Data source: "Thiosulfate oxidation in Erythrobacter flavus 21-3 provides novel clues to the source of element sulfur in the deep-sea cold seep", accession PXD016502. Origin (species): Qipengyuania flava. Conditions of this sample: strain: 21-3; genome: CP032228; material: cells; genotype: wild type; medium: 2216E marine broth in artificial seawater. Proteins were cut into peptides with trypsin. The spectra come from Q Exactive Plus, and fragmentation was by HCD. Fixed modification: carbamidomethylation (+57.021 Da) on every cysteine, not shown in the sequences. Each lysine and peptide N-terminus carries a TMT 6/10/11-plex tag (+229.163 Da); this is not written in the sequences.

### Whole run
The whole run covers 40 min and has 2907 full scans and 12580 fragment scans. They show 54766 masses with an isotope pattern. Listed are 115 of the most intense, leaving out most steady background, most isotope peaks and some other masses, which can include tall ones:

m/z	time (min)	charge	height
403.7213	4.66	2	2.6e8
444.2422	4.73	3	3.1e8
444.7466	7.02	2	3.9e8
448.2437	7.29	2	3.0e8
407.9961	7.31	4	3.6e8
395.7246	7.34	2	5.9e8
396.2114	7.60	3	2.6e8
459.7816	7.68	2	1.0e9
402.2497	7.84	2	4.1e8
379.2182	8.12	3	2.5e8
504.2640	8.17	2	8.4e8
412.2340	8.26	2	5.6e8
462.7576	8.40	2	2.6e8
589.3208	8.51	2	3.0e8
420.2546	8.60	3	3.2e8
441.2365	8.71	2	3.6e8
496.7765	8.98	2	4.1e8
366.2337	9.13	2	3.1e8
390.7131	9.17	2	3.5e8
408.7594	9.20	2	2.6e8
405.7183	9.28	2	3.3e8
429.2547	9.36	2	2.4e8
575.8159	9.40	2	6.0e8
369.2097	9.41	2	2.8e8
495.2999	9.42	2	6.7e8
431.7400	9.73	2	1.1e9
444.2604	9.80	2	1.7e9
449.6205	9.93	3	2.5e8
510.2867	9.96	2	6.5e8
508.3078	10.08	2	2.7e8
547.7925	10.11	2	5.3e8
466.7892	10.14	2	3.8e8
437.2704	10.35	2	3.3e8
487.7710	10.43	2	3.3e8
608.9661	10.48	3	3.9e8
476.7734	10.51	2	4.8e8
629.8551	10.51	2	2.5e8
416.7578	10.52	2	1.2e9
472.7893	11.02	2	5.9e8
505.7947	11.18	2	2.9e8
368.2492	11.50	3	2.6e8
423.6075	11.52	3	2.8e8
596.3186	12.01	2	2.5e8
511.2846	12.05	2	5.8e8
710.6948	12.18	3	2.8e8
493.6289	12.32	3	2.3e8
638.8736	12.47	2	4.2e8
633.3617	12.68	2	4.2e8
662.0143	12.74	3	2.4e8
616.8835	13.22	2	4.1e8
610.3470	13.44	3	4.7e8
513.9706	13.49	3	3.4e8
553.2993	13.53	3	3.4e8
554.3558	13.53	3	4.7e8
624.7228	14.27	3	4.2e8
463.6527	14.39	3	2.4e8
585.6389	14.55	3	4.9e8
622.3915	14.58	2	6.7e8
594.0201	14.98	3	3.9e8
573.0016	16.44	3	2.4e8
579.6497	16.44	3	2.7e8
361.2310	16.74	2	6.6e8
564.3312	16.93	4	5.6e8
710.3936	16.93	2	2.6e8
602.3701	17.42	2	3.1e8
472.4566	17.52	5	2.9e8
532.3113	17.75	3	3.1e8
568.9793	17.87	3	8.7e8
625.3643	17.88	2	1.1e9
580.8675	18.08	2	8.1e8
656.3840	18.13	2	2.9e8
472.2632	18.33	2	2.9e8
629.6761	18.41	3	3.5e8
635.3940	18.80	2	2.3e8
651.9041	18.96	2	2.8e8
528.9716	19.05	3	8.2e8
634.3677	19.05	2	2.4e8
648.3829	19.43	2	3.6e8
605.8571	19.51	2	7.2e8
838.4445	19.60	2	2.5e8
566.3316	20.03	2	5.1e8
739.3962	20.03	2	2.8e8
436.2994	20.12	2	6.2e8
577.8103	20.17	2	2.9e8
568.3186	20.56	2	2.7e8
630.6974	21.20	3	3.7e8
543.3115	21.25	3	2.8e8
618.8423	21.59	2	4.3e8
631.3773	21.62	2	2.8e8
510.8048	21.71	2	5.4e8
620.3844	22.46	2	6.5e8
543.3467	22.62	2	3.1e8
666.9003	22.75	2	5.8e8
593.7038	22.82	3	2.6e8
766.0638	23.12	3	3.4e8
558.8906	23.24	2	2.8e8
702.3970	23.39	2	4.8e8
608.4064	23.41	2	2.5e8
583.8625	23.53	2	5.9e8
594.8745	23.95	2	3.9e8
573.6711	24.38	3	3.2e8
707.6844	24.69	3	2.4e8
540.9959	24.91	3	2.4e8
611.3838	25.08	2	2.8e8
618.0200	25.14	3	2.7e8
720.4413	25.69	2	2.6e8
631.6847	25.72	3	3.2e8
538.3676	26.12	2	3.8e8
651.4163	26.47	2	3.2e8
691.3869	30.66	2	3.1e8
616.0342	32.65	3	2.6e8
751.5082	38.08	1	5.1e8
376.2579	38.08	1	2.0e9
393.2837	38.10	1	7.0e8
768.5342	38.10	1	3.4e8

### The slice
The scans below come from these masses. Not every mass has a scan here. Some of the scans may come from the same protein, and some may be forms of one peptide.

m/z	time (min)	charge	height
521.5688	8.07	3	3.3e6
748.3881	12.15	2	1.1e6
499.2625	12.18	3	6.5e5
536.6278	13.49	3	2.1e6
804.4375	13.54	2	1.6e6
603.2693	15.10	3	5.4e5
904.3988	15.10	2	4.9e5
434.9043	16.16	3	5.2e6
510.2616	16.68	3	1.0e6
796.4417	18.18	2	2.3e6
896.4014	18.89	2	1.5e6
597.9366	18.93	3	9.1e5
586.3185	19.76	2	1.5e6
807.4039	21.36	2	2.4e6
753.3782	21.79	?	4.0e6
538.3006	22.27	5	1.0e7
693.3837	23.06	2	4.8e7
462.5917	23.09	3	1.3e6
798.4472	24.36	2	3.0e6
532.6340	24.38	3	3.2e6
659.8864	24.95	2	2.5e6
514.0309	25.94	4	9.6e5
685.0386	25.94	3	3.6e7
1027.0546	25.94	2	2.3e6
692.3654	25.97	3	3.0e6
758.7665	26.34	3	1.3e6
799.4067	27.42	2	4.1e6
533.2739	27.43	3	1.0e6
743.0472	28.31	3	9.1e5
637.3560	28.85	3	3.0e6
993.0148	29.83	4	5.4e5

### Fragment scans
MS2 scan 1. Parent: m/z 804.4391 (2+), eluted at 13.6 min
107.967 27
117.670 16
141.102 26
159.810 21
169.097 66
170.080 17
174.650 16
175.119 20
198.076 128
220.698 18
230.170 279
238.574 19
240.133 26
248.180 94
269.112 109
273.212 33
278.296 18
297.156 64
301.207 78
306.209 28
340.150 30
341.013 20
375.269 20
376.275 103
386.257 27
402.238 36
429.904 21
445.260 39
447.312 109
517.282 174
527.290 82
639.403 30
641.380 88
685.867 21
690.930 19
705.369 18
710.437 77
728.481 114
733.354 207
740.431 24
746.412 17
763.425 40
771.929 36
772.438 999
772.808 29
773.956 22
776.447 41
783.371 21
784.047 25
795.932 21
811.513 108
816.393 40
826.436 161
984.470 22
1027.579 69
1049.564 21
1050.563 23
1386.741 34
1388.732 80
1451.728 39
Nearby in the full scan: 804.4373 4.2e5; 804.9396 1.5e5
Matches:
1) ATDTDM(+15.99)PAIAK 99%
Source protein: tRNA-2-methylthio-N(6)-dimethylallyladenosine synthase (miaB, A0A3T1CK52, Qipengyuania flava)
Identified fragments:
107.967 27 n/a
117.670 16 n/a
141.102 26 n/a
159.810 21 n/a
169.097 66 n/a
170.080 17 n/a
174.650 16 n/a
175.119 20 n/a
198.076 128 n/a
220.698 18 n/a
230.170 279 cleaved tag
238.574 19 n/a
240.133 26 n/a
248.180 94 n/a
269.112 109 n/a
273.212 33 a1
278.296 18 n/a
297.156 64 n/a
301.207 78 b1
306.209 28 n/a
340.150 30 n/a
341.013 20 n/a
375.269 20 n/a
376.275 103 y1
386.257 27 n/a
402.238 36 n/a
429.904 21 n/a
445.260 39 n/a
447.312 109 y2
517.282 174 b3
527.290 82 n/a
639.403 30 n/a
641.380 88 n/a
685.867 21 n/a
690.930 19 n/a
705.369 18 n/a
710.437 77 n/a
728.481 114 y5
733.354 207 b5
740.431 24 n/a
746.412 17 n/a
763.425 40 n/a
771.929 36 n/a
772.438 999 p-CH4SO^2
772.808 29 n/a
773.956 22 n/a
776.447 41 n/a
783.371 21 n/a
784.047 25 n/a
795.932 21 n/a
811.513 108 n/a
816.393 40 b6-CH4SO
826.436 161 n/a
984.470 22 n/a
1027.579 69 n/a
1049.564 21 n/a
1050.563 23 n/a
1386.741 34 n/a
1388.732 80 n/a
1451.728 39 n/a

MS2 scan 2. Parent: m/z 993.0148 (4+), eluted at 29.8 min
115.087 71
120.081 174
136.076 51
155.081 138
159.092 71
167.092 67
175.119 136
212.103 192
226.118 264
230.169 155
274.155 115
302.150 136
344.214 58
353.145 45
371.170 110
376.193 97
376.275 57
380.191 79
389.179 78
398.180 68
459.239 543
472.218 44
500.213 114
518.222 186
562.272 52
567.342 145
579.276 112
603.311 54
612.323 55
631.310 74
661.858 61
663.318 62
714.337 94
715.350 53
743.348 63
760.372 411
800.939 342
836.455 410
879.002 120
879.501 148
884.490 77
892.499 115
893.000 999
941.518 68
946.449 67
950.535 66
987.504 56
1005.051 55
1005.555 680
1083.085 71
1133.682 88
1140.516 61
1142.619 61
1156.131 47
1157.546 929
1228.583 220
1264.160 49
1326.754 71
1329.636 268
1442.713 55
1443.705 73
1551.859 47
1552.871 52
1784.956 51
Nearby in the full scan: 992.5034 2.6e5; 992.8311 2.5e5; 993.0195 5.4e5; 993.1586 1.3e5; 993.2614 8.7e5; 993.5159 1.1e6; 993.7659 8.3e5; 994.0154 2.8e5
Matches:
1) NN(+0.98)GLFKPTGPDALPQPGFSEITAPNWPTWSNR 98%
Source protein: Tol-Pal system protein TolB (tolB, A0A222EYC1, Qipengyuania flava)
Identified fragments:
115.087 71 n/a
120.081 174 Imm-F
136.076 51 n/a
155.081 138 internal GP
159.092 71 Imm-W
167.092 67 n/a
175.119 136 y1
212.103 192 internal PN
226.118 264 internal PQ
230.169 155 cleaved tag
274.155 115 n/a
302.150 136 internal PGF
344.214 58 b1
353.145 45 n/a
371.170 110 n/a
376.193 97 y3
376.275 57 n/a
380.191 79 internal PQPG
389.179 78 internal PGFS
398.180 68 internal PNW
459.239 543 b2
472.218 44 internal PTWS
500.213 114 n/a
518.222 186 internal PGFSE
562.272 52 y4
567.342 145 b6^2
579.276 112 y9^2
603.311 54 n/a
612.323 55 b4-NH3
631.310 74 internal PGFSEI
661.858 61 n/a
663.318 62 y5
714.337 94 n/a
715.350 53 n/a
743.348 63 y6-NH3
760.372 411 y6
800.939 342 b11^2
836.455 410 b12^2
879.002 120 n/a
879.501 148 n/a
884.490 77 b13-NH3^2
892.499 115 n/a
893.000 999 b13^2
941.518 68 b14^2
946.449 67 y7
950.535 66 n/a
987.504 56 n/a
1005.051 55 n/a
1005.555 680 b15^2
1083.085 71 n/a
1133.682 88 n/a
1140.516 61 y9-NH3
1142.619 61 n/a
1156.131 47 b18^2
1157.546 929 y9
1228.583 220 y10
1264.160 49 b20^2
1326.754 71 n/a
1329.636 268 y11
1442.713 55 y12
1443.705 73 y12 M+1
1551.859 47 n/a
1552.871 52 n/a
1784.956 51 n/a

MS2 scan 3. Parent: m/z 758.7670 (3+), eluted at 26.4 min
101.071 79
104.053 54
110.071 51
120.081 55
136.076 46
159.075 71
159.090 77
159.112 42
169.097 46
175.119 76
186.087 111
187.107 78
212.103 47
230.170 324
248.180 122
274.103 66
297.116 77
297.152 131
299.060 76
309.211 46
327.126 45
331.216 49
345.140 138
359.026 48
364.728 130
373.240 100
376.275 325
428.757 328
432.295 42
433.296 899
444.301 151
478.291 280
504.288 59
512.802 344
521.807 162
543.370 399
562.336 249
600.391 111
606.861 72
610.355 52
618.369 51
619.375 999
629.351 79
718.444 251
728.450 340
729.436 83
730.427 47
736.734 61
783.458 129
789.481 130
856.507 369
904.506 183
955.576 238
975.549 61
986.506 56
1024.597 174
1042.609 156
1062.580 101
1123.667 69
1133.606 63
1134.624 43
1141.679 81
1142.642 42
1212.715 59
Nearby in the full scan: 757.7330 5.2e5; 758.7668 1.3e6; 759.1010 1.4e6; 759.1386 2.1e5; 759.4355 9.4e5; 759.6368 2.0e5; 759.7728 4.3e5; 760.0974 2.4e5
Matches:
1) TIVGQQVSVASADAVWGK 99%
Source protein: DNA-3-methyladenine glycosylase II (D0Y83_07095, A0A5P6ND00, Qipengyuania flava)
Identified fragments:
101.071 79 Imm-Q
104.053 54 n/a
110.071 51 n/a
120.081 55 n/a
136.076 46 n/a
159.075 71 internal AS
159.090 77 Imm-W
159.112 42 internal VS-CO
169.097 46 internal VS-H2O
175.119 76 n/a
186.087 111 internal GQ
187.107 78 internal VS
212.103 47 n/a
230.170 324 cleaved tag
248.180 122 n/a
274.103 66 internal SAD
297.116 77 n/a
297.152 131 n/a
299.060 76 n/a
309.211 46 n/a
327.126 45 n/a
331.216 49 b1
345.140 138 internal ASAD
359.026 48 n/a
364.728 130 n/a
373.240 100 n/a
376.275 325 y1
428.757 328 n/a
432.295 42 n/a
433.296 899 y2
444.301 151 b2
478.291 280 n/a
504.288 59 n/a
512.802 344 n/a
521.807 162 n/a
543.370 399 b3
562.336 249 n/a
600.391 111 b4
606.861 72 n/a
610.355 52 n/a
618.369 51 n/a
619.375 999 y3
629.351 79 n/a
718.444 251 y4
728.450 340 b5
729.436 83 n/a
730.427 47 n/a
736.734 61 n/a
783.458 129 n/a
789.481 130 y5
856.507 369 b6
904.506 183 y6
955.576 238 b7
975.549 61 y7
986.506 56 n/a
1024.597 174 b8-H2O
1042.609 156 b8
1062.580 101 y8
1123.667 69 b9-H2O
1133.606 63 y9
1134.624 43 n/a
1141.679 81 b9
1142.642 42 n/a
1212.715 59 b10

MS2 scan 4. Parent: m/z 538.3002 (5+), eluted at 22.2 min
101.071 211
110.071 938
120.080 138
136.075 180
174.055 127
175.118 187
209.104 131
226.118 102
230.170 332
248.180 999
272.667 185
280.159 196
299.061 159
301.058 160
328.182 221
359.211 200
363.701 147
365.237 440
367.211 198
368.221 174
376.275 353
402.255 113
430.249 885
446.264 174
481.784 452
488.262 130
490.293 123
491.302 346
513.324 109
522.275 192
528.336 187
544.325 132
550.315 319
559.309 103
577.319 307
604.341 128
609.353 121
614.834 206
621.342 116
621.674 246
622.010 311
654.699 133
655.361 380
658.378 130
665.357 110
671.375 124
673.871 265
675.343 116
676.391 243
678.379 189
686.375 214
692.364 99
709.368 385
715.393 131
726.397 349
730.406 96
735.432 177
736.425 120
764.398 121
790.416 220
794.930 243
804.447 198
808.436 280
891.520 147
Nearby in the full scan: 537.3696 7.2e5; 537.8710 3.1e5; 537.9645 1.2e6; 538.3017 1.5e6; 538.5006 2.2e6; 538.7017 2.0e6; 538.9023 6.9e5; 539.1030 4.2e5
Matches: unidentified

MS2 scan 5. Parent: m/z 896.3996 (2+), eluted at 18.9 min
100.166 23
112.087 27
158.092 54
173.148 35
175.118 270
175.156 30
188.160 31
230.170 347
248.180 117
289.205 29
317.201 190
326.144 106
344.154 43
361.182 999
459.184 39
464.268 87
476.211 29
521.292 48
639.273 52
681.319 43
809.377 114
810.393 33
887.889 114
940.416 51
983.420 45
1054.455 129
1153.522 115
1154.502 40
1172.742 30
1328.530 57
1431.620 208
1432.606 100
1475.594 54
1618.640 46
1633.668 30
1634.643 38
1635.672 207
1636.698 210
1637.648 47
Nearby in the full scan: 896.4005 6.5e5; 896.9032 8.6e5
Matches:
1) SFGCQMNVYDGER 99%
Source protein: tRNA-2-methylthio-N(6)-dimethylallyladenosine synthase (miaB, A0A3T1CK52, Qipengyuania flava)
Identified fragments:
100.166 23 n/a
112.087 27 Imm-R-NH3
158.092 54 y1-NH3
173.148 35 n/a
175.118 270 y1
175.156 30 n/a
188.160 31 n/a
230.170 347 cleaved tag
248.180 117 n/a
289.205 29 a1
317.201 190 b1
326.144 106 n/a
344.154 43 y3-NH3
361.182 999 y3
459.184 39 y4-NH3
464.268 87 b2
476.211 29 y4
521.292 48 b3
639.273 52 y5
681.319 43 b4
809.377 114 b5
810.393 33 n/a
887.889 114 p-NH3^2
940.416 51 b6
983.420 45 y8
1054.455 129 b7
1153.522 115 b8
1154.502 40 n/a
1172.742 30 n/a
1328.530 57 y11
1431.620 208 b10
1432.606 100 n/a
1475.594 54 y12
1618.640 46 n/a
1633.668 30 n/a
1634.643 38 n/a
1635.672 207 n/a
1636.698 210 n/a
1637.648 47 n/a

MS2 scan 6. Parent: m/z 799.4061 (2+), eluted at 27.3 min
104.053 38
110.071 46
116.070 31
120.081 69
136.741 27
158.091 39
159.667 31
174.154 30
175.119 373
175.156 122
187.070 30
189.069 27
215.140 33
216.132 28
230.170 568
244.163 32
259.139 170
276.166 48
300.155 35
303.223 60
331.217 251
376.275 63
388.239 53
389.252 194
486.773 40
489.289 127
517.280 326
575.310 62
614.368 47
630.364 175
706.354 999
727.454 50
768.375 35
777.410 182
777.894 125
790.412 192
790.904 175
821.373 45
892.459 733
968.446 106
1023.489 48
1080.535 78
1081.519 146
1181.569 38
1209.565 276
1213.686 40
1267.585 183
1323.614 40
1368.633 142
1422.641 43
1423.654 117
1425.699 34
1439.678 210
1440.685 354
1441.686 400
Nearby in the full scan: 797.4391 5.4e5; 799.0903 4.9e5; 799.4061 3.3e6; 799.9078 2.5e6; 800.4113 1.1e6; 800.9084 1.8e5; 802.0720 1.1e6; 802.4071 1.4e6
Matches:
1) TGELFDMGELTR 99%
Source protein: Kynureninase (kynU, A0A3T1CED7, Qipengyuania flava)
Identified fragments:
104.053 38 Imm-M
110.071 46 n/a
116.070 31 n/a
120.081 69 Imm-F
136.741 27 n/a
158.091 39 y1-NH3
159.667 31 n/a
174.154 30 n/a
175.119 373 y1
175.156 122 n/a
187.070 30 internal GE
189.069 27 internal MG
215.140 33 internal LT
216.132 28 n/a
230.170 568 cleaved tag
244.163 32 n/a
259.139 170 y2-NH3
276.166 48 y2
300.155 35 internal GEL
303.223 60 a1
331.217 251 b1
376.275 63 n/a
388.239 53 b2
389.252 194 y3
486.773 40 n/a
489.289 127 a3
517.280 326 b3
575.310 62 y5
614.368 47 n/a
630.364 175 b4
706.354 999 y6
727.454 50 n/a
768.375 35 n/a
777.410 182 n/a
777.894 125 n/a
790.412 192 n/a
790.904 175 n/a
821.373 45 y7
892.459 733 b6
968.446 106 y8
1023.489 48 b7
1080.535 78 n/a
1081.519 146 y9
1181.569 38 a9
1209.565 276 b9
1213.686 40 n/a
1267.585 183 y11
1323.614 40 n/a
1368.633 142 n/a
1422.641 43 n/a
1423.654 117 n/a
1425.699 34 n/a
1439.678 210 n/a
1440.685 354 n/a
1441.686 400 n/a

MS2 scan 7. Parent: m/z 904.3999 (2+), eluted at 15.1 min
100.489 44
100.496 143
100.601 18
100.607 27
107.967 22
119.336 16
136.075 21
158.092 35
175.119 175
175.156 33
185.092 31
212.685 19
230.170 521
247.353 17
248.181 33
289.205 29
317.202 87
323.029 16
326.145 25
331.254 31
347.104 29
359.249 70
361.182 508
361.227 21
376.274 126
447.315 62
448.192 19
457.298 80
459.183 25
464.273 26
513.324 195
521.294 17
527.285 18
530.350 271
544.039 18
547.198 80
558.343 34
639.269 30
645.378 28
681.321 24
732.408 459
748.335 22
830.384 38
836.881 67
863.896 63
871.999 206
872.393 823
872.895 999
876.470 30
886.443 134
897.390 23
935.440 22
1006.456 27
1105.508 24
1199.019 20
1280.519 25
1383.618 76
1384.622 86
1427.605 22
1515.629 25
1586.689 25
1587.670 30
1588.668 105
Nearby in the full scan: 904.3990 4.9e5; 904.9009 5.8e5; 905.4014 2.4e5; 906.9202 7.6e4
Compared with scan 5, this peptide measures about 16.00 Da heavier. Shared peaks include scan 5's b1, b2, b3, b4, y1, y3 and y5.
Matches:
1) SFGCQM(+15.99)NVYDGER 99%
Source protein: tRNA-2-methylthio-N(6)-dimethylallyladenosine synthase (miaB, A0A3T1CK52, Qipengyuania flava)
Identified fragments:
100.489 44 n/a
100.496 143 n/a
100.601 18 n/a
100.607 27 n/a
107.967 22 n/a
119.336 16 n/a
136.075 21 Imm-Y
158.092 35 y1-NH3
175.119 175 y1
175.156 33 n/a
185.092 31 n/a
212.685 19 n/a
230.170 521 cleaved tag
247.353 17 n/a
248.181 33 n/a
289.205 29 a1
317.202 87 b1
323.029 16 n/a
326.145 25 n/a
331.254 31 n/a
347.104 29 n/a
359.249 70 n/a
361.182 508 y3
361.227 21 n/a
376.274 126 n/a
447.315 62 n/a
448.192 19 n/a
457.298 80 n/a
459.183 25 y4-NH3
464.273 26 b2
513.324 195 n/a
521.294 17 b3
527.285 18 n/a
530.350 271 n/a
544.039 18 n/a
547.198 80 n/a
558.343 34 n/a
639.269 30 y5
645.378 28 n/a
681.321 24 b4
732.408 459 n/a
748.335 22 n/a
830.384 38 n/a
836.881 67 n/a
863.896 63 n/a
871.999 206 n/a
872.393 823 n/a
872.895 999 n/a
876.470 30 n/a
886.443 134 n/a
897.390 23 n/a
935.440 22 n/a
1006.456 27 b7-CH4SO
1105.508 24 n/a
1199.019 20 n/a
1280.519 25 n/a
1383.618 76 b10-CH4SO
1384.622 86 b10-CH4SO M+1
1427.605 22 y12-CH4SO
1515.629 25 n/a
1586.689 25 n/a
1587.670 30 n/a
1588.668 105 n/a

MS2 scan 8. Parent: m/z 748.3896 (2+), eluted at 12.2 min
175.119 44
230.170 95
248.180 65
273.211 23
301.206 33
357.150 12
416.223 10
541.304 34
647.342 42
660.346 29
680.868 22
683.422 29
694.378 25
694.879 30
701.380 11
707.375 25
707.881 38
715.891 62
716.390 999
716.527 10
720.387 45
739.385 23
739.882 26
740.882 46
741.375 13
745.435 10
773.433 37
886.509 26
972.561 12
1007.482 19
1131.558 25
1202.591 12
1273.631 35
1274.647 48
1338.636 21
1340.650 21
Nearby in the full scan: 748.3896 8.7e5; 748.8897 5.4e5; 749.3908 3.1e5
Matches:
1) AGGTGSIINM(+15.99)SSR 90%
Source protein: SDR family oxidoreductase (D0Y83_07560, A0A5P6NAU0, Qipengyuania flava)
Identified fragments:
175.119 44 y1
230.170 95 cleaved tag
248.180 65 n/a
273.211 23 a1
301.206 33 b1
357.150 12 n/a
416.223 10 n/a
541.304 34 n/a
647.342 42 n/a
660.346 29 b6
680.868 22 n/a
683.422 29 n/a
694.378 25 n/a
694.879 30 n/a
701.380 11 n/a
707.375 25 n/a
707.881 38 n/a
715.891 62 n/a
716.390 999 p-CH4SO^2
716.527 10 n/a
720.387 45 n/a
739.385 23 p-H2O^2
739.882 26 p-NH3^2
740.882 46 n/a
741.375 13 n/a
745.435 10 a7
773.433 37 b7
886.509 26 b8
972.561 12 n/a
1007.482 19 n/a
1131.558 25 n/a
1202.591 12 n/a
1273.631 35 n/a
1274.647 48 n/a
1338.636 21 n/a
1340.650 21 n/a

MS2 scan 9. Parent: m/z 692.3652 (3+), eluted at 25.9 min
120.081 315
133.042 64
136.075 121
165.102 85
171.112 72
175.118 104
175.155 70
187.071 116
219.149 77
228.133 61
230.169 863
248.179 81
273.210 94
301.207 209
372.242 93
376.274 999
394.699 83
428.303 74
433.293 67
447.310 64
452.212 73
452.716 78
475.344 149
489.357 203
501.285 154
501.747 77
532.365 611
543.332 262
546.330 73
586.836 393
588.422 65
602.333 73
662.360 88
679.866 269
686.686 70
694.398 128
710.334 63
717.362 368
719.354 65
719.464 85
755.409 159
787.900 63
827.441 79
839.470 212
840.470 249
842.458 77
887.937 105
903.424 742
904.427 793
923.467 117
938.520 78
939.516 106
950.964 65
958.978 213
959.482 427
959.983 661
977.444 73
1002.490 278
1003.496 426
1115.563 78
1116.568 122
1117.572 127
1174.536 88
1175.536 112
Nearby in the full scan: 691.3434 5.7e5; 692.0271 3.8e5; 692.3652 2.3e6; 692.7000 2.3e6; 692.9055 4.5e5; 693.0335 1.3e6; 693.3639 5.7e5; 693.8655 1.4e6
Matches: none found

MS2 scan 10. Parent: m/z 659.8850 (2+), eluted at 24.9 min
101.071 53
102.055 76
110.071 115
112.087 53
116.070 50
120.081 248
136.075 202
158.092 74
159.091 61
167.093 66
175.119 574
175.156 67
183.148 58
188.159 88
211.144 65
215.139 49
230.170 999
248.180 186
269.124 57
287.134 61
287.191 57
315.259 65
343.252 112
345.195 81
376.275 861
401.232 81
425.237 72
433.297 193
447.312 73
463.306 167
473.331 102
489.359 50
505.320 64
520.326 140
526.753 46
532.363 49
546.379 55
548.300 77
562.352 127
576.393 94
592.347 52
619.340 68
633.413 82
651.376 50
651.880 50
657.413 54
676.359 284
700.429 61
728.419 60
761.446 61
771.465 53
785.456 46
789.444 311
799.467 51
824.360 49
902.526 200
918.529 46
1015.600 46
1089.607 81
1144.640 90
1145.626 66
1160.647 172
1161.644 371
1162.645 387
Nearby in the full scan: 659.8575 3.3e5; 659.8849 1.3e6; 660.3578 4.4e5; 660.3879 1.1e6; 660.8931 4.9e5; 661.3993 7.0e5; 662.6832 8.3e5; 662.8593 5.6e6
Matches:
1) GNFAGILIER 99%
Source protein: tRNA(Ile)-lysidine synthase (tilS, A0A5P6NCM7, Qipengyuania flava)
Identified fragments:
101.071 53 n/a
102.055 76 Imm-E
110.071 115 n/a
112.087 53 Imm-R-NH3
116.070 50 n/a
120.081 248 Imm-F
136.075 202 n/a
158.092 74 y1-NH3
159.091 61 n/a
167.093 66 n/a
175.119 574 y1
175.156 67 n/a
183.148 58 n/a
188.159 88 n/a
211.144 65 n/a
215.139 49 n/a
230.170 999 cleaved tag
248.180 186 n/a
269.124 57 n/a
287.134 61 y2-NH3
287.191 57 b1
315.259 65 n/a
343.252 112 n/a
345.195 81 n/a
376.275 861 n/a
401.232 81 b2
425.237 72 n/a
433.297 193 n/a
447.312 73 n/a
463.306 167 n/a
473.331 102 n/a
489.359 50 n/a
505.320 64 n/a
520.326 140 n/a
526.753 46 n/a
532.363 49 n/a
546.379 55 n/a
548.300 77 b3
562.352 127 n/a
576.393 94 n/a
592.347 52 n/a
619.340 68 b4
633.413 82 n/a
651.376 50 p-NH3^2
651.880 50 p-NH3^2 M+1
657.413 54 n/a
676.359 284 b5
700.429 61 y6
728.419 60 n/a
761.446 61 a6
771.465 53 y7
785.456 46 n/a
789.444 311 b6
799.467 51 n/a
824.360 49 n/a
902.526 200 b7
918.529 46 y8
1015.600 46 b8
1089.607 81 n/a
1144.640 90 b9
1145.626 66 n/a
1160.647 172 n/a
1161.644 371 n/a
1162.645 387 n/a

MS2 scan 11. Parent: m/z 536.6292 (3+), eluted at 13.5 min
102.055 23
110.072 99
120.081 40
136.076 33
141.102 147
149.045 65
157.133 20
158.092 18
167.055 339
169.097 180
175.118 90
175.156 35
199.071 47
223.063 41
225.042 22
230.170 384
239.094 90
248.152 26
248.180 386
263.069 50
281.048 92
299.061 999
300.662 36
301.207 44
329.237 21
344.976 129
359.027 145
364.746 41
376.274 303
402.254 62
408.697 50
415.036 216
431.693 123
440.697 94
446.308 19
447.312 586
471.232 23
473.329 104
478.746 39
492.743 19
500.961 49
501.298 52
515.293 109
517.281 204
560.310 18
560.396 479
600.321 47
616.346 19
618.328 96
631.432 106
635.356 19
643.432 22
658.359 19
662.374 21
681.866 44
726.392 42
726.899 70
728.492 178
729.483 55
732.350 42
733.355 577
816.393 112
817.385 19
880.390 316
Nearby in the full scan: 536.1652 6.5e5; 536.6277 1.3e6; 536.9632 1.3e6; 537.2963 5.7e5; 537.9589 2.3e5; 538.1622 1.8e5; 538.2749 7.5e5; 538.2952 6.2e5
Same neutral mass as scan 1, in a different charge state and at about the same time. Recurring here: scan 1's b1, b3, b5, y1, y2 and y5.
Matches:
1) ATDTDM(+15.99)PAIAK 99%
Source protein: tRNA-2-methylthio-N(6)-dimethylallyladenosine synthase (miaB, A0A3T1CK52, Qipengyuania flava)
Identified fragments:
102.055 23 n/a
110.072 99 n/a
120.081 40 n/a
136.076 33 n/a
141.102 147 n/a
149.045 65 n/a
157.133 20 n/a
158.092 18 n/a
167.055 339 n/a
169.097 180 n/a
175.118 90 n/a
175.156 35 n/a
199.071 47 n/a
223.063 41 n/a
225.042 22 n/a
230.170 384 cleaved tag
239.094 90 n/a
248.152 26 n/a
248.180 386 n/a
263.069 50 n/a
281.048 92 n/a
299.061 999 n/a
300.662 36 n/a
301.207 44 b1
329.237 21 n/a
344.976 129 n/a
359.027 145 n/a
364.746 41 y5^2
376.274 303 y1
402.254 62 b2
408.697 50 n/a
415.036 216 n/a
431.693 123 n/a
440.697 94 n/a
446.308 19 n/a
447.312 586 y2
471.232 23 n/a
473.329 104 n/a
478.746 39 n/a
492.743 19 n/a
500.961 49 n/a
501.298 52 n/a
515.293 109 p-CH4SO^3
517.281 204 b3
560.310 18 n/a
560.396 479 y3
600.321 47 b4-H2O
616.346 19 n/a
618.328 96 b4
631.432 106 y4
635.356 19 n/a
643.432 22 n/a
658.359 19 n/a
662.374 21 n/a
681.866 44 n/a
726.392 42 n/a
726.899 70 n/a
728.492 178 y5
729.483 55 n/a
732.350 42 n/a
733.355 577 b5
816.393 112 b6-CH4SO
817.385 19 n/a
880.390 316 b6

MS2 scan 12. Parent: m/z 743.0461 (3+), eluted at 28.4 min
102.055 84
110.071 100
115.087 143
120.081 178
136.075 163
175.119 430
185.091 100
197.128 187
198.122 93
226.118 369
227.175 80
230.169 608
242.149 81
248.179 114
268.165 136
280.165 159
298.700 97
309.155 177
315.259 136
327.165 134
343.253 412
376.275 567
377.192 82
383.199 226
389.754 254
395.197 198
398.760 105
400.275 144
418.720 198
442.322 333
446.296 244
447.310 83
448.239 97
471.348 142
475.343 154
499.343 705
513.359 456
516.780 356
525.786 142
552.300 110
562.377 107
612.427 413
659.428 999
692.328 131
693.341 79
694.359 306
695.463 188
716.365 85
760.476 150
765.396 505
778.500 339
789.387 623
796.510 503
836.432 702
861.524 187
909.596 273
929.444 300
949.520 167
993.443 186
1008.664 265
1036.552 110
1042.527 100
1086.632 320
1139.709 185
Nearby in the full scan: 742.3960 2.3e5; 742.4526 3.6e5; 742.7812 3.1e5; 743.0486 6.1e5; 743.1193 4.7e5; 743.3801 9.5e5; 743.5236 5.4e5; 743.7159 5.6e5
Matches:
1) ATYEAALTALGM(+15.99)PPASFDR 90%
Source protein: TraB/GumN family protein (EKJ_16850, A0A3T1CIZ8, Qipengyuania flava)
Identified fragments:
102.055 84 Imm-E
110.071 100 n/a
115.087 143 n/a
120.081 178 Imm-F
136.075 163 Imm-Y
175.119 430 y1
185.091 100 n/a
197.128 187 n/a
198.122 93 n/a
226.118 369 n/a
227.175 80 n/a
230.169 608 cleaved tag
242.149 81 internal ALG
248.179 114 n/a
268.165 136 n/a
280.165 159 n/a
298.700 97 n/a
309.155 177 n/a
315.259 136 n/a
327.165 134 n/a
343.253 412 n/a
376.275 567 n/a
377.192 82 n/a
383.199 226 n/a
389.754 254 n/a
395.197 198 y7^2
398.760 105 n/a
400.275 144 n/a
418.720 198 n/a
442.322 333 n/a
446.296 244 n/a
447.310 83 n/a
448.239 97 n/a
471.348 142 n/a
475.343 154 n/a
499.343 705 n/a
513.359 456 n/a
516.780 356 n/a
525.786 142 n/a
552.300 110 n/a
562.377 107 n/a
612.427 413 n/a
659.428 999 n/a
692.328 131 y6
693.341 79 n/a
694.359 306 b4
695.463 188 n/a
716.365 85 n/a
760.476 150 n/a
765.396 505 b5
778.500 339 n/a
789.387 623 y7
796.510 503 n/a
836.432 702 b6
861.524 187 n/a
909.596 273 n/a
929.444 300 y9-CH4SO
949.520 167 b7
993.443 186 y9
1008.664 265 n/a
1036.552 110 n/a
1042.527 100 y10-CH4SO
1086.632 320 n/a
1139.709 185 n/a

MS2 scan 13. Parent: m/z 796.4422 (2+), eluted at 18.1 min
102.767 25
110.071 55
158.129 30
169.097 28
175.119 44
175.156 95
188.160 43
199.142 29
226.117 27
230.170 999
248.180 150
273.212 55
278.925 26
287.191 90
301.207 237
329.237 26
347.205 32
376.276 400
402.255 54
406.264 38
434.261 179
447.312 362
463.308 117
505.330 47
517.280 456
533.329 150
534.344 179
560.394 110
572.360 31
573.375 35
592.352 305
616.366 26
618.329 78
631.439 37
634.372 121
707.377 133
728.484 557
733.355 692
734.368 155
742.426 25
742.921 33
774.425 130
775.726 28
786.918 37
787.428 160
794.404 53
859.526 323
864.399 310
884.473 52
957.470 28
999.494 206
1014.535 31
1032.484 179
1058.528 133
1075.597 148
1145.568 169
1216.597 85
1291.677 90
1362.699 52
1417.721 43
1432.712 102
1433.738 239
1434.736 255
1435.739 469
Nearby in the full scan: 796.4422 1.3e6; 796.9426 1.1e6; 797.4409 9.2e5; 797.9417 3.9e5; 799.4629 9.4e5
Against scan 1, the neutral mass is about 15.99 Da lighter. The peaks in common include scan 1's b1, b3, b5, y1, y2 and y5.
Matches:
1) ATDTDMPAIAK 99%
Source protein: tRNA-2-methylthio-N(6)-dimethylallyladenosine synthase (miaB, A0A3T1CK52, Qipengyuania flava)
Identified fragments:
102.767 25 n/a
110.071 55 n/a
158.129 30 n/a
169.097 28 internal PA
175.119 44 n/a
175.156 95 n/a
188.160 43 n/a
199.142 29 n/a
226.117 27 n/a
230.170 999 cleaved tag
248.180 150 n/a
273.212 55 a1
278.925 26 n/a
287.191 90 n/a
301.207 237 b1
329.237 26 n/a
347.205 32 n/a
376.276 400 y1
402.255 54 b2
406.264 38 n/a
434.261 179 n/a
447.312 362 y2
463.308 117 n/a
505.330 47 n/a
517.280 456 b3
533.329 150 n/a
534.344 179 n/a
560.394 110 y3
572.360 31 n/a
573.375 35 n/a
592.352 305 n/a
616.366 26 n/a
618.329 78 b4
631.439 37 y4
634.372 121 n/a
707.377 133 n/a
728.484 557 y5
733.355 692 b5
734.368 155 n/a
742.426 25 n/a
742.921 33 n/a
774.425 130 n/a
775.726 28 n/a
786.918 37 n/a
787.428 160 p-H2O^2
794.404 53 n/a
859.526 323 y6
864.399 310 b6
884.473 52 n/a
957.470 28 n/a
999.494 206 n/a
1014.535 31 n/a
1032.484 179 b8
1058.528 133 n/a
1075.597 148 y8
1145.568 169 b9
1216.597 85 b10
1291.677 90 y10
1362.699 52 n/a
1417.721 43 n/a
1432.712 102 n/a
1433.738 239 n/a
1434.736 255 n/a
1435.739 469 n/a

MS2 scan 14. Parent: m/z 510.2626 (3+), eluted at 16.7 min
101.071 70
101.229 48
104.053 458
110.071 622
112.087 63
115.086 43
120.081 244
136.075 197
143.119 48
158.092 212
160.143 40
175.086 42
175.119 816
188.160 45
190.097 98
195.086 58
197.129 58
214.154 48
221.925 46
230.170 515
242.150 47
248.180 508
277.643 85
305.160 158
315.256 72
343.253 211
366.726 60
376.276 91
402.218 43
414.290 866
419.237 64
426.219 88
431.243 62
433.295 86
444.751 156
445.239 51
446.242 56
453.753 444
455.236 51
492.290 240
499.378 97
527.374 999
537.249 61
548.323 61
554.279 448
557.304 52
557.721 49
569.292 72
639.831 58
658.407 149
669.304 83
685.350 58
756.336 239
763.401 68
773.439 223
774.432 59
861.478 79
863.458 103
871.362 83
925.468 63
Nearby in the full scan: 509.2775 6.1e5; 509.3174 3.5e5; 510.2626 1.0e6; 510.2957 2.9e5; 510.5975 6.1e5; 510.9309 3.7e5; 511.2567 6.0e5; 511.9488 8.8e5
Matches:
1) LAIMDSDGANHR 99%
Source protein: Tol-Pal system protein TolB (tolB, A0A222EYC1, Qipengyuania flava)
Identified fragments:
101.071 70 n/a
101.229 48 n/a
104.053 458 Imm-M
110.071 622 Imm-H
112.087 63 Imm-R-NH3
115.086 43 n/a
120.081 244 n/a
136.075 197 n/a
143.119 48 n/a
158.092 212 y1-NH3
160.143 40 n/a
175.086 42 n/a
175.119 816 y1
188.160 45 n/a
190.097 98 n/a
195.086 58 n/a
197.129 58 n/a
214.154 48 n/a
221.925 46 n/a
230.170 515 cleaved tag
242.150 47 n/a
248.180 508 n/a
277.643 85 y5^2
305.160 158 n/a
315.256 72 a1
343.253 211 b1
366.726 60 n/a
376.276 91 n/a
402.218 43 n/a
414.290 866 b2
419.237 64 n/a
426.219 88 y3
431.243 62 n/a
433.295 86 n/a
444.751 156 n/a
445.239 51 n/a
446.242 56 n/a
453.753 444 n/a
455.236 51 n/a
492.290 240 n/a
499.378 97 a3
527.374 999 b3
537.249 61 y5-NH3
548.323 61 n/a
554.279 448 y5
557.304 52 n/a
557.721 49 n/a
569.292 72 n/a
639.831 58 n/a
658.407 149 b4
669.304 83 y6
685.350 58 n/a
756.336 239 y7
763.401 68 n/a
773.439 223 b5
774.432 59 n/a
861.478 79 n/a
863.458 103 n/a
871.362 83 y8
925.468 63 n/a

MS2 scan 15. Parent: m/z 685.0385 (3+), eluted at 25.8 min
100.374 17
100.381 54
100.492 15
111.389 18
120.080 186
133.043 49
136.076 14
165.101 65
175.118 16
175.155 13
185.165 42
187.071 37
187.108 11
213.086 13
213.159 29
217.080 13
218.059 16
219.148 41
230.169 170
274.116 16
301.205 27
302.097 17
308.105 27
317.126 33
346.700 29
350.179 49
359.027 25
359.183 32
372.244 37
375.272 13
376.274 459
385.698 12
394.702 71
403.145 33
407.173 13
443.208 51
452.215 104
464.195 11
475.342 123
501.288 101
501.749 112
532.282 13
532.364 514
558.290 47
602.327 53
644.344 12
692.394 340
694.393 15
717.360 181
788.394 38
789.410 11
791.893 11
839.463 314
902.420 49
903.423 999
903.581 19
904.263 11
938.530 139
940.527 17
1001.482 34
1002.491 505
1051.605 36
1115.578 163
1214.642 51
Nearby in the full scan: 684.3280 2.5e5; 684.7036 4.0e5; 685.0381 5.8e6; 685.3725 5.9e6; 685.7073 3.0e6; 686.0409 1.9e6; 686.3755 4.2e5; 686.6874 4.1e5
Matches:
1) AAETDADVIVFCGVK 99%
Source protein: Quinolinate synthase (nadA, A0A3T1CGI1, Qipengyuania flava)
Identified fragments:
100.374 17 n/a
100.381 54 n/a
100.492 15 n/a
111.389 18 n/a
120.080 186 Imm-F
133.043 49 Imm-C(cam)
136.076 14 n/a
165.101 65 n/a
175.118 16 n/a
175.155 13 n/a
185.165 42 internal VI-CO
187.071 37 internal DA
187.108 11 n/a
213.086 13 n/a
213.159 29 internal VI
217.080 13 internal TD
218.059 16 internal CG
219.148 41 n/a
230.169 170 cleaved tag
274.116 16 n/a
301.205 27 b1
302.097 17 internal DAD
308.105 27 internal FC
317.126 33 internal CGV
346.700 29 y4^2
350.179 49 n/a
359.027 25 n/a
359.183 32 n/a
372.244 37 b2
375.272 13 n/a
376.274 459 y1
385.698 12 n/a
394.702 71 n/a
403.145 33 internal TDAD
407.173 13 internal VFC
443.208 51 n/a
452.215 104 n/a
464.195 11 internal VFCG
475.342 123 y2
501.288 101 b3
501.749 112 n/a
532.282 13 n/a
532.364 514 y3
558.290 47 n/a
602.327 53 b4
644.344 12 n/a
692.394 340 y4
694.393 15 n/a
717.360 181 b5
788.394 38 b6
789.410 11 n/a
791.893 11 n/a
839.463 314 y5
902.420 49 n/a
903.423 999 b7
903.581 19 n/a
904.263 11 n/a
938.530 139 y6
940.527 17 n/a
1001.482 34 n/a
1002.491 505 b8
1051.605 36 y7
1115.578 163 b9
1214.642 51 b10

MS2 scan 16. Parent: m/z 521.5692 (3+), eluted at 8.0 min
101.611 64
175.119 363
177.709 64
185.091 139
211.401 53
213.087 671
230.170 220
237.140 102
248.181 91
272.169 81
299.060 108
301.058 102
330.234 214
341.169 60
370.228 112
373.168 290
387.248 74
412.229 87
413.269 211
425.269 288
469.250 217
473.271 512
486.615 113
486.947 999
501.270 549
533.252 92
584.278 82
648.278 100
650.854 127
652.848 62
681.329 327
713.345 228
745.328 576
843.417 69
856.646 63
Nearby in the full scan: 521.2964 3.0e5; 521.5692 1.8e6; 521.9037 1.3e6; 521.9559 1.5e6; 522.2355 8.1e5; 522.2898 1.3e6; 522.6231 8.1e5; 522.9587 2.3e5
Matches: none found

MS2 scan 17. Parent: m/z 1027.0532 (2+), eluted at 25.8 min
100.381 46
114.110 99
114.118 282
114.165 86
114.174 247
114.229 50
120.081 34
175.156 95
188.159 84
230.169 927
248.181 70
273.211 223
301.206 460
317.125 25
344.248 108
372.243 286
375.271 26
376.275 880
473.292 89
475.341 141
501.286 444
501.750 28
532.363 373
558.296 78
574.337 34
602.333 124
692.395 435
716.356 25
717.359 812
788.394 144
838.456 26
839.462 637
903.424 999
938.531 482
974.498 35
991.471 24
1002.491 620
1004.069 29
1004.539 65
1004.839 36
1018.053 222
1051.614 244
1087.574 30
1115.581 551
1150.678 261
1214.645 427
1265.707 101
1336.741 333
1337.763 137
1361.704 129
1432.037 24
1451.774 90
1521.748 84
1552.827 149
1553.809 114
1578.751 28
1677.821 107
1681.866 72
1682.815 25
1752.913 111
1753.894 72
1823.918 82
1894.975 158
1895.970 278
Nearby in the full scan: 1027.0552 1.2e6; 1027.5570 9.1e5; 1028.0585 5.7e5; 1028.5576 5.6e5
Same neutral mass as scan 15, in a different charge state and at about the same time. Shared peaks include that scan's b10, y1, y2, y3, y4, y5, y6 and y7.
Matches:
1) AAETDADVIVFCGVK 99%
Source protein: Quinolinate synthase (nadA, A0A3T1CGI1, Qipengyuania flava)
Identified fragments:
100.381 46 n/a
114.110 99 n/a
114.118 282 n/a
114.165 86 n/a
114.174 247 n/a
114.229 50 n/a
120.081 34 Imm-F
175.156 95 n/a
188.159 84 n/a
230.169 927 cleaved tag
248.181 70 n/a
273.211 223 a1
301.206 460 b1
317.125 25 internal CGV
344.248 108 a2
372.243 286 b2
375.271 26 n/a
376.275 880 y1
473.292 89 a3
475.341 141 y2
501.286 444 b3
501.750 28 n/a
532.363 373 y3
558.296 78 n/a
574.337 34 a4
602.333 124 b4
692.395 435 y4
716.356 25 n/a
717.359 812 b5
788.394 144 b6
838.456 26 n/a
839.462 637 y5
903.424 999 b7
938.531 482 y6
974.498 35 a8
991.471 24 n/a
1002.491 620 b8
1004.069 29 n/a
1004.539 65 n/a
1004.839 36 n/a
1018.053 222 p-H2O^2
1051.614 244 y7
1087.574 30 a9
1115.581 551 b9
1150.678 261 y8
1214.645 427 b10
1265.707 101 y9
1336.741 333 y10
1337.763 137 n/a
1361.704 129 b11
1432.037 24 n/a
1451.774 90 y11
1521.748 84 b12
1552.827 149 y12
1553.809 114 n/a
1578.751 28 b13
1677.821 107 b14
1681.866 72 y13
1682.815 25 n/a
1752.913 111 y14
1753.894 72 n/a
1823.918 82 n/a
1894.975 158 n/a
1895.970 278 n/a

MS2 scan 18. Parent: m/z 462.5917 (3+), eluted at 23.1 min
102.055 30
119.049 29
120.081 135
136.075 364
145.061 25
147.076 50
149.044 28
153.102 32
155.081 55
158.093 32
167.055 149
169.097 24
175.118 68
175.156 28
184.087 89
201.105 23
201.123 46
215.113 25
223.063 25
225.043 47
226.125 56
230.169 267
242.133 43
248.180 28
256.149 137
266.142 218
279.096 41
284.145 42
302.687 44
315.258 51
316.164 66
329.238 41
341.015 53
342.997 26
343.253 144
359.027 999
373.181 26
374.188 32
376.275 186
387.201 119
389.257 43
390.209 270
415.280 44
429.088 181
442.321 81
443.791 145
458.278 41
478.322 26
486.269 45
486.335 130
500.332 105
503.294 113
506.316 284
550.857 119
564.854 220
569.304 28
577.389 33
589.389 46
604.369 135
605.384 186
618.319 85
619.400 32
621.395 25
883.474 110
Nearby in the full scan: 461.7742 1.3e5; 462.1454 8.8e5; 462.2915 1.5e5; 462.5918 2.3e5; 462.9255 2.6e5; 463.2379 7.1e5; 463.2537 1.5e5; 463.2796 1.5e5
Matches:
1) IYVYDIGTGR 99%
Source protein: Tol-Pal system protein TolB (tolB, A0A222EYC1, Qipengyuania flava)
Identified fragments:
102.055 30 n/a
119.049 29 n/a
120.081 135 n/a
136.075 364 Imm-Y
145.061 25 n/a
147.076 50 n/a
149.044 28 n/a
153.102 32 n/a
155.081 55 n/a
158.093 32 y1-NH3
167.055 149 n/a
169.097 24 n/a
175.118 68 y1
175.156 28 n/a
184.087 89 n/a
201.105 23 n/a
201.123 46 n/a
215.113 25 y2-NH3
223.063 25 n/a
225.043 47 n/a
226.125 56 n/a
230.169 267 cleaved tag
242.133 43 n/a
248.180 28 n/a
256.149 137 n/a
266.142 218 n/a
279.096 41 n/a
284.145 42 n/a
302.687 44 n/a
315.258 51 a1
316.164 66 y3-NH3
329.238 41 n/a
341.015 53 n/a
342.997 26 n/a
343.253 144 b1
359.027 999 n/a
373.181 26 y4-NH3
374.188 32 n/a
376.275 186 n/a
387.201 119 n/a
389.257 43 n/a
390.209 270 y4
415.280 44 n/a
429.088 181 n/a
442.321 81 n/a
443.791 145 n/a
458.278 41 n/a
478.322 26 a2
486.269 45 y5-NH3
486.335 130 n/a
500.332 105 n/a
503.294 113 y5
506.316 284 b2
550.857 119 n/a
564.854 220 n/a
569.304 28 n/a
577.389 33 a3
589.389 46 n/a
604.369 135 n/a
605.384 186 b3
618.319 85 y6
619.400 32 n/a
621.395 25 n/a
883.474 110 b5

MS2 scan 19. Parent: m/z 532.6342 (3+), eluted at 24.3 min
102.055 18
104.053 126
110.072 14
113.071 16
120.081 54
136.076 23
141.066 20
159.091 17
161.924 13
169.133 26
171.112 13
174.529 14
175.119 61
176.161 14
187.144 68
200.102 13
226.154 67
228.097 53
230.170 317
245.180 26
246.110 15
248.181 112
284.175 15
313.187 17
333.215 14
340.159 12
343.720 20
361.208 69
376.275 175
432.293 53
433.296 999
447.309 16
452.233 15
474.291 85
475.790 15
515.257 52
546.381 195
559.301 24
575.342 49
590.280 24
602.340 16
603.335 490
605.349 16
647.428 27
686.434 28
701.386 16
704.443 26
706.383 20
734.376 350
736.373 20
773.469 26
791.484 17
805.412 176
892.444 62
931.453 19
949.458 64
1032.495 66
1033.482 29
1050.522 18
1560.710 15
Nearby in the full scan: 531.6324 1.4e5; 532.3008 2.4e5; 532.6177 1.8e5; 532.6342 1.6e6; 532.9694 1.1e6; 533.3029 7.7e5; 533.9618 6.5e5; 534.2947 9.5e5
Matches:
1) MLEMASGTIGK 99%
Source protein: Quinolinate synthase (nadA, A0A3T1CGI1, Qipengyuania flava)
Identified fragments:
102.055 18 Imm-E
104.053 126 Imm-M
110.072 14 n/a
113.071 16 n/a
120.081 54 n/a
136.076 23 n/a
141.066 20 n/a
159.091 17 n/a
161.924 13 n/a
169.133 26 n/a
171.112 13 internal IG
174.529 14 n/a
175.119 61 n/a
176.161 14 n/a
187.144 68 n/a
200.102 13 n/a
226.154 67 n/a
228.097 53 internal SGT-H2O
230.170 317 cleaved tag
245.180 26 n/a
246.110 15 internal SGT
248.181 112 n/a
284.175 15 n/a
313.187 17 n/a
333.215 14 a1
340.159 12 n/a
343.720 20 y5-H2O^2
361.208 69 b1
376.275 175 y1
432.293 53 n/a
433.296 999 y2
447.309 16 n/a
452.233 15 n/a
474.291 85 b2
475.790 15 n/a
515.257 52 n/a
546.381 195 y3
559.301 24 n/a
575.342 49 a3
590.280 24 n/a
602.340 16 n/a
603.335 490 b3
605.349 16 n/a
647.428 27 y4
686.434 28 y5-H2O
701.386 16 n/a
704.443 26 y5
706.383 20 a4
734.376 350 b4
736.373 20 n/a
773.469 26 y6-H2O
791.484 17 y6
805.412 176 b5
892.444 62 b6
931.453 19 b7-H2O
949.458 64 b7
1032.495 66 b8-H2O
1033.482 29 n/a
1050.522 18 b8
1560.710 15 n/a

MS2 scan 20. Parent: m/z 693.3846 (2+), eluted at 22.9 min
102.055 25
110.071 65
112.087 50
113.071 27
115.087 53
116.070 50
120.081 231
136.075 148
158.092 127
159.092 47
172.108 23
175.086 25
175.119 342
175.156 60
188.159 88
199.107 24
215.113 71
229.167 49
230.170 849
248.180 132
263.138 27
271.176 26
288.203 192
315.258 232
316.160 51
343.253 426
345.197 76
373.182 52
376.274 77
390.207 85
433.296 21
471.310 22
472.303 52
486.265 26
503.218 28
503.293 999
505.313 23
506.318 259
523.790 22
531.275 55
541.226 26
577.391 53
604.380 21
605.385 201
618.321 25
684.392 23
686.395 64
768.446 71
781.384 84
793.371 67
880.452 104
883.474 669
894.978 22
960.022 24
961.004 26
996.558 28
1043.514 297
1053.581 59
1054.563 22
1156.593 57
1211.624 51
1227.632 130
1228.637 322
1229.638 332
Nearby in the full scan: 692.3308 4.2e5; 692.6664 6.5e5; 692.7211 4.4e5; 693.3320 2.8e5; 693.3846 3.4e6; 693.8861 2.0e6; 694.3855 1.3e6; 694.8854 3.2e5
The same neutral mass as scan 18, at another charge and at about the same time. Shared peaks include that scan's b1, b2, b3, b5, y1, y4, y5 and y6.
Matches:
1) IYVYDIGTGR 99%
Source protein: Tol-Pal system protein TolB (tolB, A0A222EYC1, Qipengyuania flava)
Identified fragments:
102.055 25 n/a
110.071 65 n/a
112.087 50 Imm-R-NH3
113.071 27 n/a
115.087 53 n/a
116.070 50 n/a
120.081 231 n/a
136.075 148 Imm-Y
158.092 127 y1-NH3
159.092 47 n/a
172.108 23 n/a
175.086 25 n/a
175.119 342 y1
175.156 60 n/a
188.159 88 n/a
199.107 24 n/a
215.113 71 y2-NH3
229.167 49 n/a
230.170 849 cleaved tag
248.180 132 n/a
263.138 27 internal YV
271.176 26 n/a
288.203 192 n/a
315.258 232 a1
316.160 51 y3-NH3
343.253 426 b1
345.197 76 n/a
373.182 52 y4-NH3
376.274 77 n/a
390.207 85 y4
433.296 21 n/a
471.310 22 n/a
472.303 52 n/a
486.265 26 y5-NH3
503.218 28 n/a
503.293 999 y5
505.313 23 n/a
506.318 259 b2
523.790 22 n/a
531.275 55 n/a
541.226 26 internal YVYD
577.391 53 a3
604.380 21 n/a
605.385 201 b3
618.321 25 y6
684.392 23 n/a
686.395 64 n/a
768.446 71 b4
781.384 84 y7
793.371 67 n/a
880.452 104 y8
883.474 669 b5
894.978 22 n/a
960.022 24 n/a
961.004 26 n/a
996.558 28 b6
1043.514 297 y9
1053.581 59 b7
1054.563 22 n/a
1156.593 57 n/a
1211.624 51 n/a
1227.632 130 n/a
1228.637 322 n/a
1229.638 332 n/a

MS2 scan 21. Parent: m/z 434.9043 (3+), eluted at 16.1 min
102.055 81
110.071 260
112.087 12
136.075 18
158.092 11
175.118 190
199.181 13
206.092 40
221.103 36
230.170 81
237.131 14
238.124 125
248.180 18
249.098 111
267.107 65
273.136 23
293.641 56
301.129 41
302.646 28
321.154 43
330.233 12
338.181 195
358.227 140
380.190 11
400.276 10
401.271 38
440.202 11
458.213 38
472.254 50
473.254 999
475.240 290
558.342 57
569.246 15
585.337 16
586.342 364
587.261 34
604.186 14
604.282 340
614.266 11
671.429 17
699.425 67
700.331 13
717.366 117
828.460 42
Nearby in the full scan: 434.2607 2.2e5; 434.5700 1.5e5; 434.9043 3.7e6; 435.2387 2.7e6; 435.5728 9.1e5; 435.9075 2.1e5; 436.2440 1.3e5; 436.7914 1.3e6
Matches:
1) QDLLEHYR 99%
Source protein: Glycosyltransferase WbuB (D0Y83_12445, A0A5P6NDA1, Qipengyuania flava)
Identified fragments:
102.055 81 Imm-E
110.071 260 Imm-H
112.087 12 Imm-R-NH3
136.075 18 Imm-Y
158.092 11 y1-NH3
175.118 190 y1
199.181 13 n/a
206.092 40 n/a
221.103 36 n/a
230.170 81 cleaved tag
237.131 14 n/a
238.124 125 y3^2
248.180 18 n/a
249.098 111 internal EH-H2O
267.107 65 internal EH
273.136 23 internal HY-CO
293.641 56 y4-H2O^2
301.129 41 internal HY
302.646 28 y4^2
321.154 43 y2-NH3
330.233 12 a1
338.181 195 y2
358.227 140 b1
380.190 11 internal LEH
400.276 10 n/a
401.271 38 n/a
440.202 11 n/a
458.213 38 y3-NH3
472.254 50 n/a
473.254 999 b2
475.240 290 y3
558.342 57 a3
569.246 15 n/a
585.337 16 n/a
586.342 364 b3
587.261 34 y4-NH3
604.186 14 n/a
604.282 340 y4
614.266 11 n/a
671.429 17 a4
699.425 67 b4
700.331 13 n/a
717.366 117 y5
828.460 42 b5

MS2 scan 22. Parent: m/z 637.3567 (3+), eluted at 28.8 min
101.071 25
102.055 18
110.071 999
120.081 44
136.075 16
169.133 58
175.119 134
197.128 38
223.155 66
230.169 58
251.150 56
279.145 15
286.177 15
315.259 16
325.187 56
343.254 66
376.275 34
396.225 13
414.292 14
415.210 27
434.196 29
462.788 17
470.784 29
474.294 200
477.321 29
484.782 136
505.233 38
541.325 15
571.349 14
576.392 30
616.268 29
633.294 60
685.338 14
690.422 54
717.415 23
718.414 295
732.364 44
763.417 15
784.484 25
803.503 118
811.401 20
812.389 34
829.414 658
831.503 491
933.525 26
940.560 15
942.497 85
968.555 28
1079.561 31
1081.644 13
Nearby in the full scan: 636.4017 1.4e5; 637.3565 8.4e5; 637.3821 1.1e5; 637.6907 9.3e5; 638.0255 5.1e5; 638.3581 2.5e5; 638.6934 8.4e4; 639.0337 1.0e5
Matches:
1) LMPFLHLPVQAGSDR 99%
Source protein: tRNA-2-methylthio-N(6)-dimethylallyladenosine synthase (miaB, A0A3T1CK52, Qipengyuania flava)
Identified fragments:
101.071 25 Imm-Q
102.055 18 n/a
110.071 999 Imm-H
120.081 44 Imm-F
136.075 16 n/a
169.133 58 internal PV-CO
175.119 134 y1
197.128 38 internal PV
223.155 66 internal LH-CO
230.169 58 cleaved tag
251.150 56 internal LH
279.145 15 n/a
286.177 15 n/a
315.259 16 a1
325.187 56 internal PVQ
343.254 66 b1
376.275 34 n/a
396.225 13 internal PVQA
414.292 14 n/a
415.210 27 y8^2
434.196 29 y4
462.788 17 n/a
470.784 29 n/a
474.294 200 b2
477.321 29 n/a
484.782 136 b6^2
505.233 38 y5
541.325 15 b7^2
571.349 14 b3
576.392 30 n/a
616.268 29 y6-NH3
633.294 60 y6
685.338 14 n/a
690.422 54 a4
717.415 23 n/a
718.414 295 b4
732.364 44 y7
763.417 15 n/a
784.484 25 n/a
803.503 118 a5
811.401 20 y8-H2O
812.389 34 y8-NH3
829.414 658 y8
831.503 491 b5
933.525 26 n/a
940.560 15 a6
942.497 85 y9
968.555 28 b6
1079.561 31 y10
1081.644 13 b7

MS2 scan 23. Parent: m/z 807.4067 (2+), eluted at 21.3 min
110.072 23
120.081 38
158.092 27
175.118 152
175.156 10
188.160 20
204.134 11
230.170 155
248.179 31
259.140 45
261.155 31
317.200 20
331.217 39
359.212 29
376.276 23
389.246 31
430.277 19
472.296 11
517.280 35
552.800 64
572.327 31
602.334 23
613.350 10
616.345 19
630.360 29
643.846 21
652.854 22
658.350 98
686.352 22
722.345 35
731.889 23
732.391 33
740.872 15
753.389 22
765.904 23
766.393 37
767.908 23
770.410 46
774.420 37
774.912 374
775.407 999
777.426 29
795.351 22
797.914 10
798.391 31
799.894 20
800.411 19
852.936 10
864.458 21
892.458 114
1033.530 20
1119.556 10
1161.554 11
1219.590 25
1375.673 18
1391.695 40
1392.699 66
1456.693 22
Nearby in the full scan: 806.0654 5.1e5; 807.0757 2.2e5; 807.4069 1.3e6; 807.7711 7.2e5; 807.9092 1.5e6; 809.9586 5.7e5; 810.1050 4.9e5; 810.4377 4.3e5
Against scan 6, the neutral mass is about 16.00 Da heavier. Recurring here: scan 6's b1, b3, b4, b6, y1 and y3. Shifted by that mass: that scan's y6 to 722.35.
Matches:
1) TGELFDM(+15.99)GELTR 99%
Source protein: Kynureninase (kynU, A0A3T1CED7, Qipengyuania flava)
Identified fragments:
110.072 23 n/a
120.081 38 Imm-F
158.092 27 y1-NH3
175.118 152 y1
175.156 10 n/a
188.160 20 n/a
204.134 11 n/a
230.170 155 cleaved tag
248.179 31 n/a
259.140 45 y2-NH3
261.155 31 n/a
317.200 20 n/a
331.217 39 b1
359.212 29 n/a
376.276 23 n/a
389.246 31 y3
430.277 19 n/a
472.296 11 n/a
517.280 35 b3
552.800 64 n/a
572.327 31 n/a
602.334 23 n/a
613.350 10 n/a
616.345 19 n/a
630.360 29 b4
643.846 21 n/a
652.854 22 n/a
658.350 98 y6-CH4SO
686.352 22 n/a
722.345 35 y6
731.889 23 n/a
732.391 33 n/a
740.872 15 n/a
753.389 22 n/a
765.904 23 n/a
766.393 37 n/a
767.908 23 n/a
770.410 46 n/a
774.420 37 n/a
774.912 374 n/a
775.407 999 p-CH4SO^2
777.426 29 b5
795.351 22 n/a
797.914 10 n/a
798.391 31 p-H2O^2
799.894 20 n/a
800.411 19 n/a
852.936 10 n/a
864.458 21 a6
892.458 114 b6
1033.530 20 y9-CH4SO
1119.556 10 n/a
1161.554 11 b9-CH4SO
1219.590 25 y11-CH4SO
1375.673 18 n/a
1391.695 40 n/a
1392.699 66 n/a
1456.693 22 n/a

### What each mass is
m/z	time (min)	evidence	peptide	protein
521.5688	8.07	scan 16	unlabelled	-
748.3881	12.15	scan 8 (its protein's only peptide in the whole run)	AGGTGSIINM(+15.99)SSR	SDR family oxidoreductase (A0A5P6NAU0) (rests on one peptide)
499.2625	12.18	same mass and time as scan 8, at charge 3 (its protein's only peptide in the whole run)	AGGTGSIINM(+15.99)SSR	SDR family oxidoreductase (A0A5P6NAU0) (rests on one peptide)
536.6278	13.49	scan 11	ATDTDM(+15.99)PAIAK	miaB
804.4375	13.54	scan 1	ATDTDM(+15.99)PAIAK	miaB
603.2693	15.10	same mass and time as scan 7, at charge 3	SFGCQM(+15.99)NVYDGER	miaB
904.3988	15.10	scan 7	SFGCQM(+15.99)NVYDGER	miaB
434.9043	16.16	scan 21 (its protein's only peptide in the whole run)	QDLLEHYR	Glycosyltransferase WbuB (A0A5P6NDA1) (rests on one peptide)
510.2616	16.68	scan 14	LAIMDSDGANHR	tolB
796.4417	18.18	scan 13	ATDTDMPAIAK	miaB
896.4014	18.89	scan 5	SFGCQMNVYDGER	miaB
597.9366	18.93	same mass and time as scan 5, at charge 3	SFGCQMNVYDGER	miaB
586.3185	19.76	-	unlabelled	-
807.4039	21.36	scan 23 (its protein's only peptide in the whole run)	TGELFDM(+15.99)GELTR	kynU (rests on one peptide)
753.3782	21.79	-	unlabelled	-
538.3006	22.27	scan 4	unlabelled	-
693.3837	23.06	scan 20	IYVYDIGTGR	tolB
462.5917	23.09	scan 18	IYVYDIGTGR	tolB
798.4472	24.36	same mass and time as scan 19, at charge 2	MLEMASGTIGK	nadA
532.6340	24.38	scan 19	MLEMASGTIGK	nadA
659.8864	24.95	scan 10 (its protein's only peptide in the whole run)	GNFAGILIER	tilS (rests on one peptide)
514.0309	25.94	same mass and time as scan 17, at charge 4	AAETDADVIVFCGVK	nadA
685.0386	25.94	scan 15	AAETDADVIVFCGVK	nadA
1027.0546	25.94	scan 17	AAETDADVIVFCGVK	nadA
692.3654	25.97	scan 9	unlabelled	-
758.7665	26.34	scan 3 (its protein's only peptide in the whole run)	TIVGQQVSVASADAVWGK	DNA-3-methyladenine glycosylase II (A0A5P6ND00) (rests on one peptide)
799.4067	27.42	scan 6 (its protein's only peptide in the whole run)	TGELFDMGELTR	kynU (rests on one peptide)
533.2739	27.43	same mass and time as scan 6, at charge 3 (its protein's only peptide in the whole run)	TGELFDMGELTR	kynU (rests on one peptide)
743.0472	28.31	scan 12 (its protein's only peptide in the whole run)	ATYEAALTALGM(+15.99)PPASFDR	TraB/GumN family protein (A0A3T1CIZ8) (rests on one peptide)
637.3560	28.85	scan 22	LMPFLHLPVQAGSDR	miaB
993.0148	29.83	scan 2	NN(+0.98)GLFKPTGPDALPQPGFSEITAPNWPTWSNR	tolB

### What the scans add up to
- Scans 1, 5, 7, 11, 13 and 22: 3 peptides of tRNA-2-methylthio-N(6)-dimethylallyladenosine synthase (miaB, A0A3T1CK52, Qipengyuania flava). These scans cover residues 14-26, 128-138 and 261-275 of its 446 residues.
- Scans 2, 14, 18 and 20: 3 peptides of Tol-Pal system protein TolB (tolB, A0A222EYC1, Qipengyuania flava). These scans cover residues 109-140, 227-238 and 271-280 of its 476 residues.
- Scans 15, 17 and 19: 2 peptides of Quinolinate synthase (nadA, A0A3T1CGI1, Qipengyuania flava). These scans cover residues 55-69 and 312-322 of its 328 residues.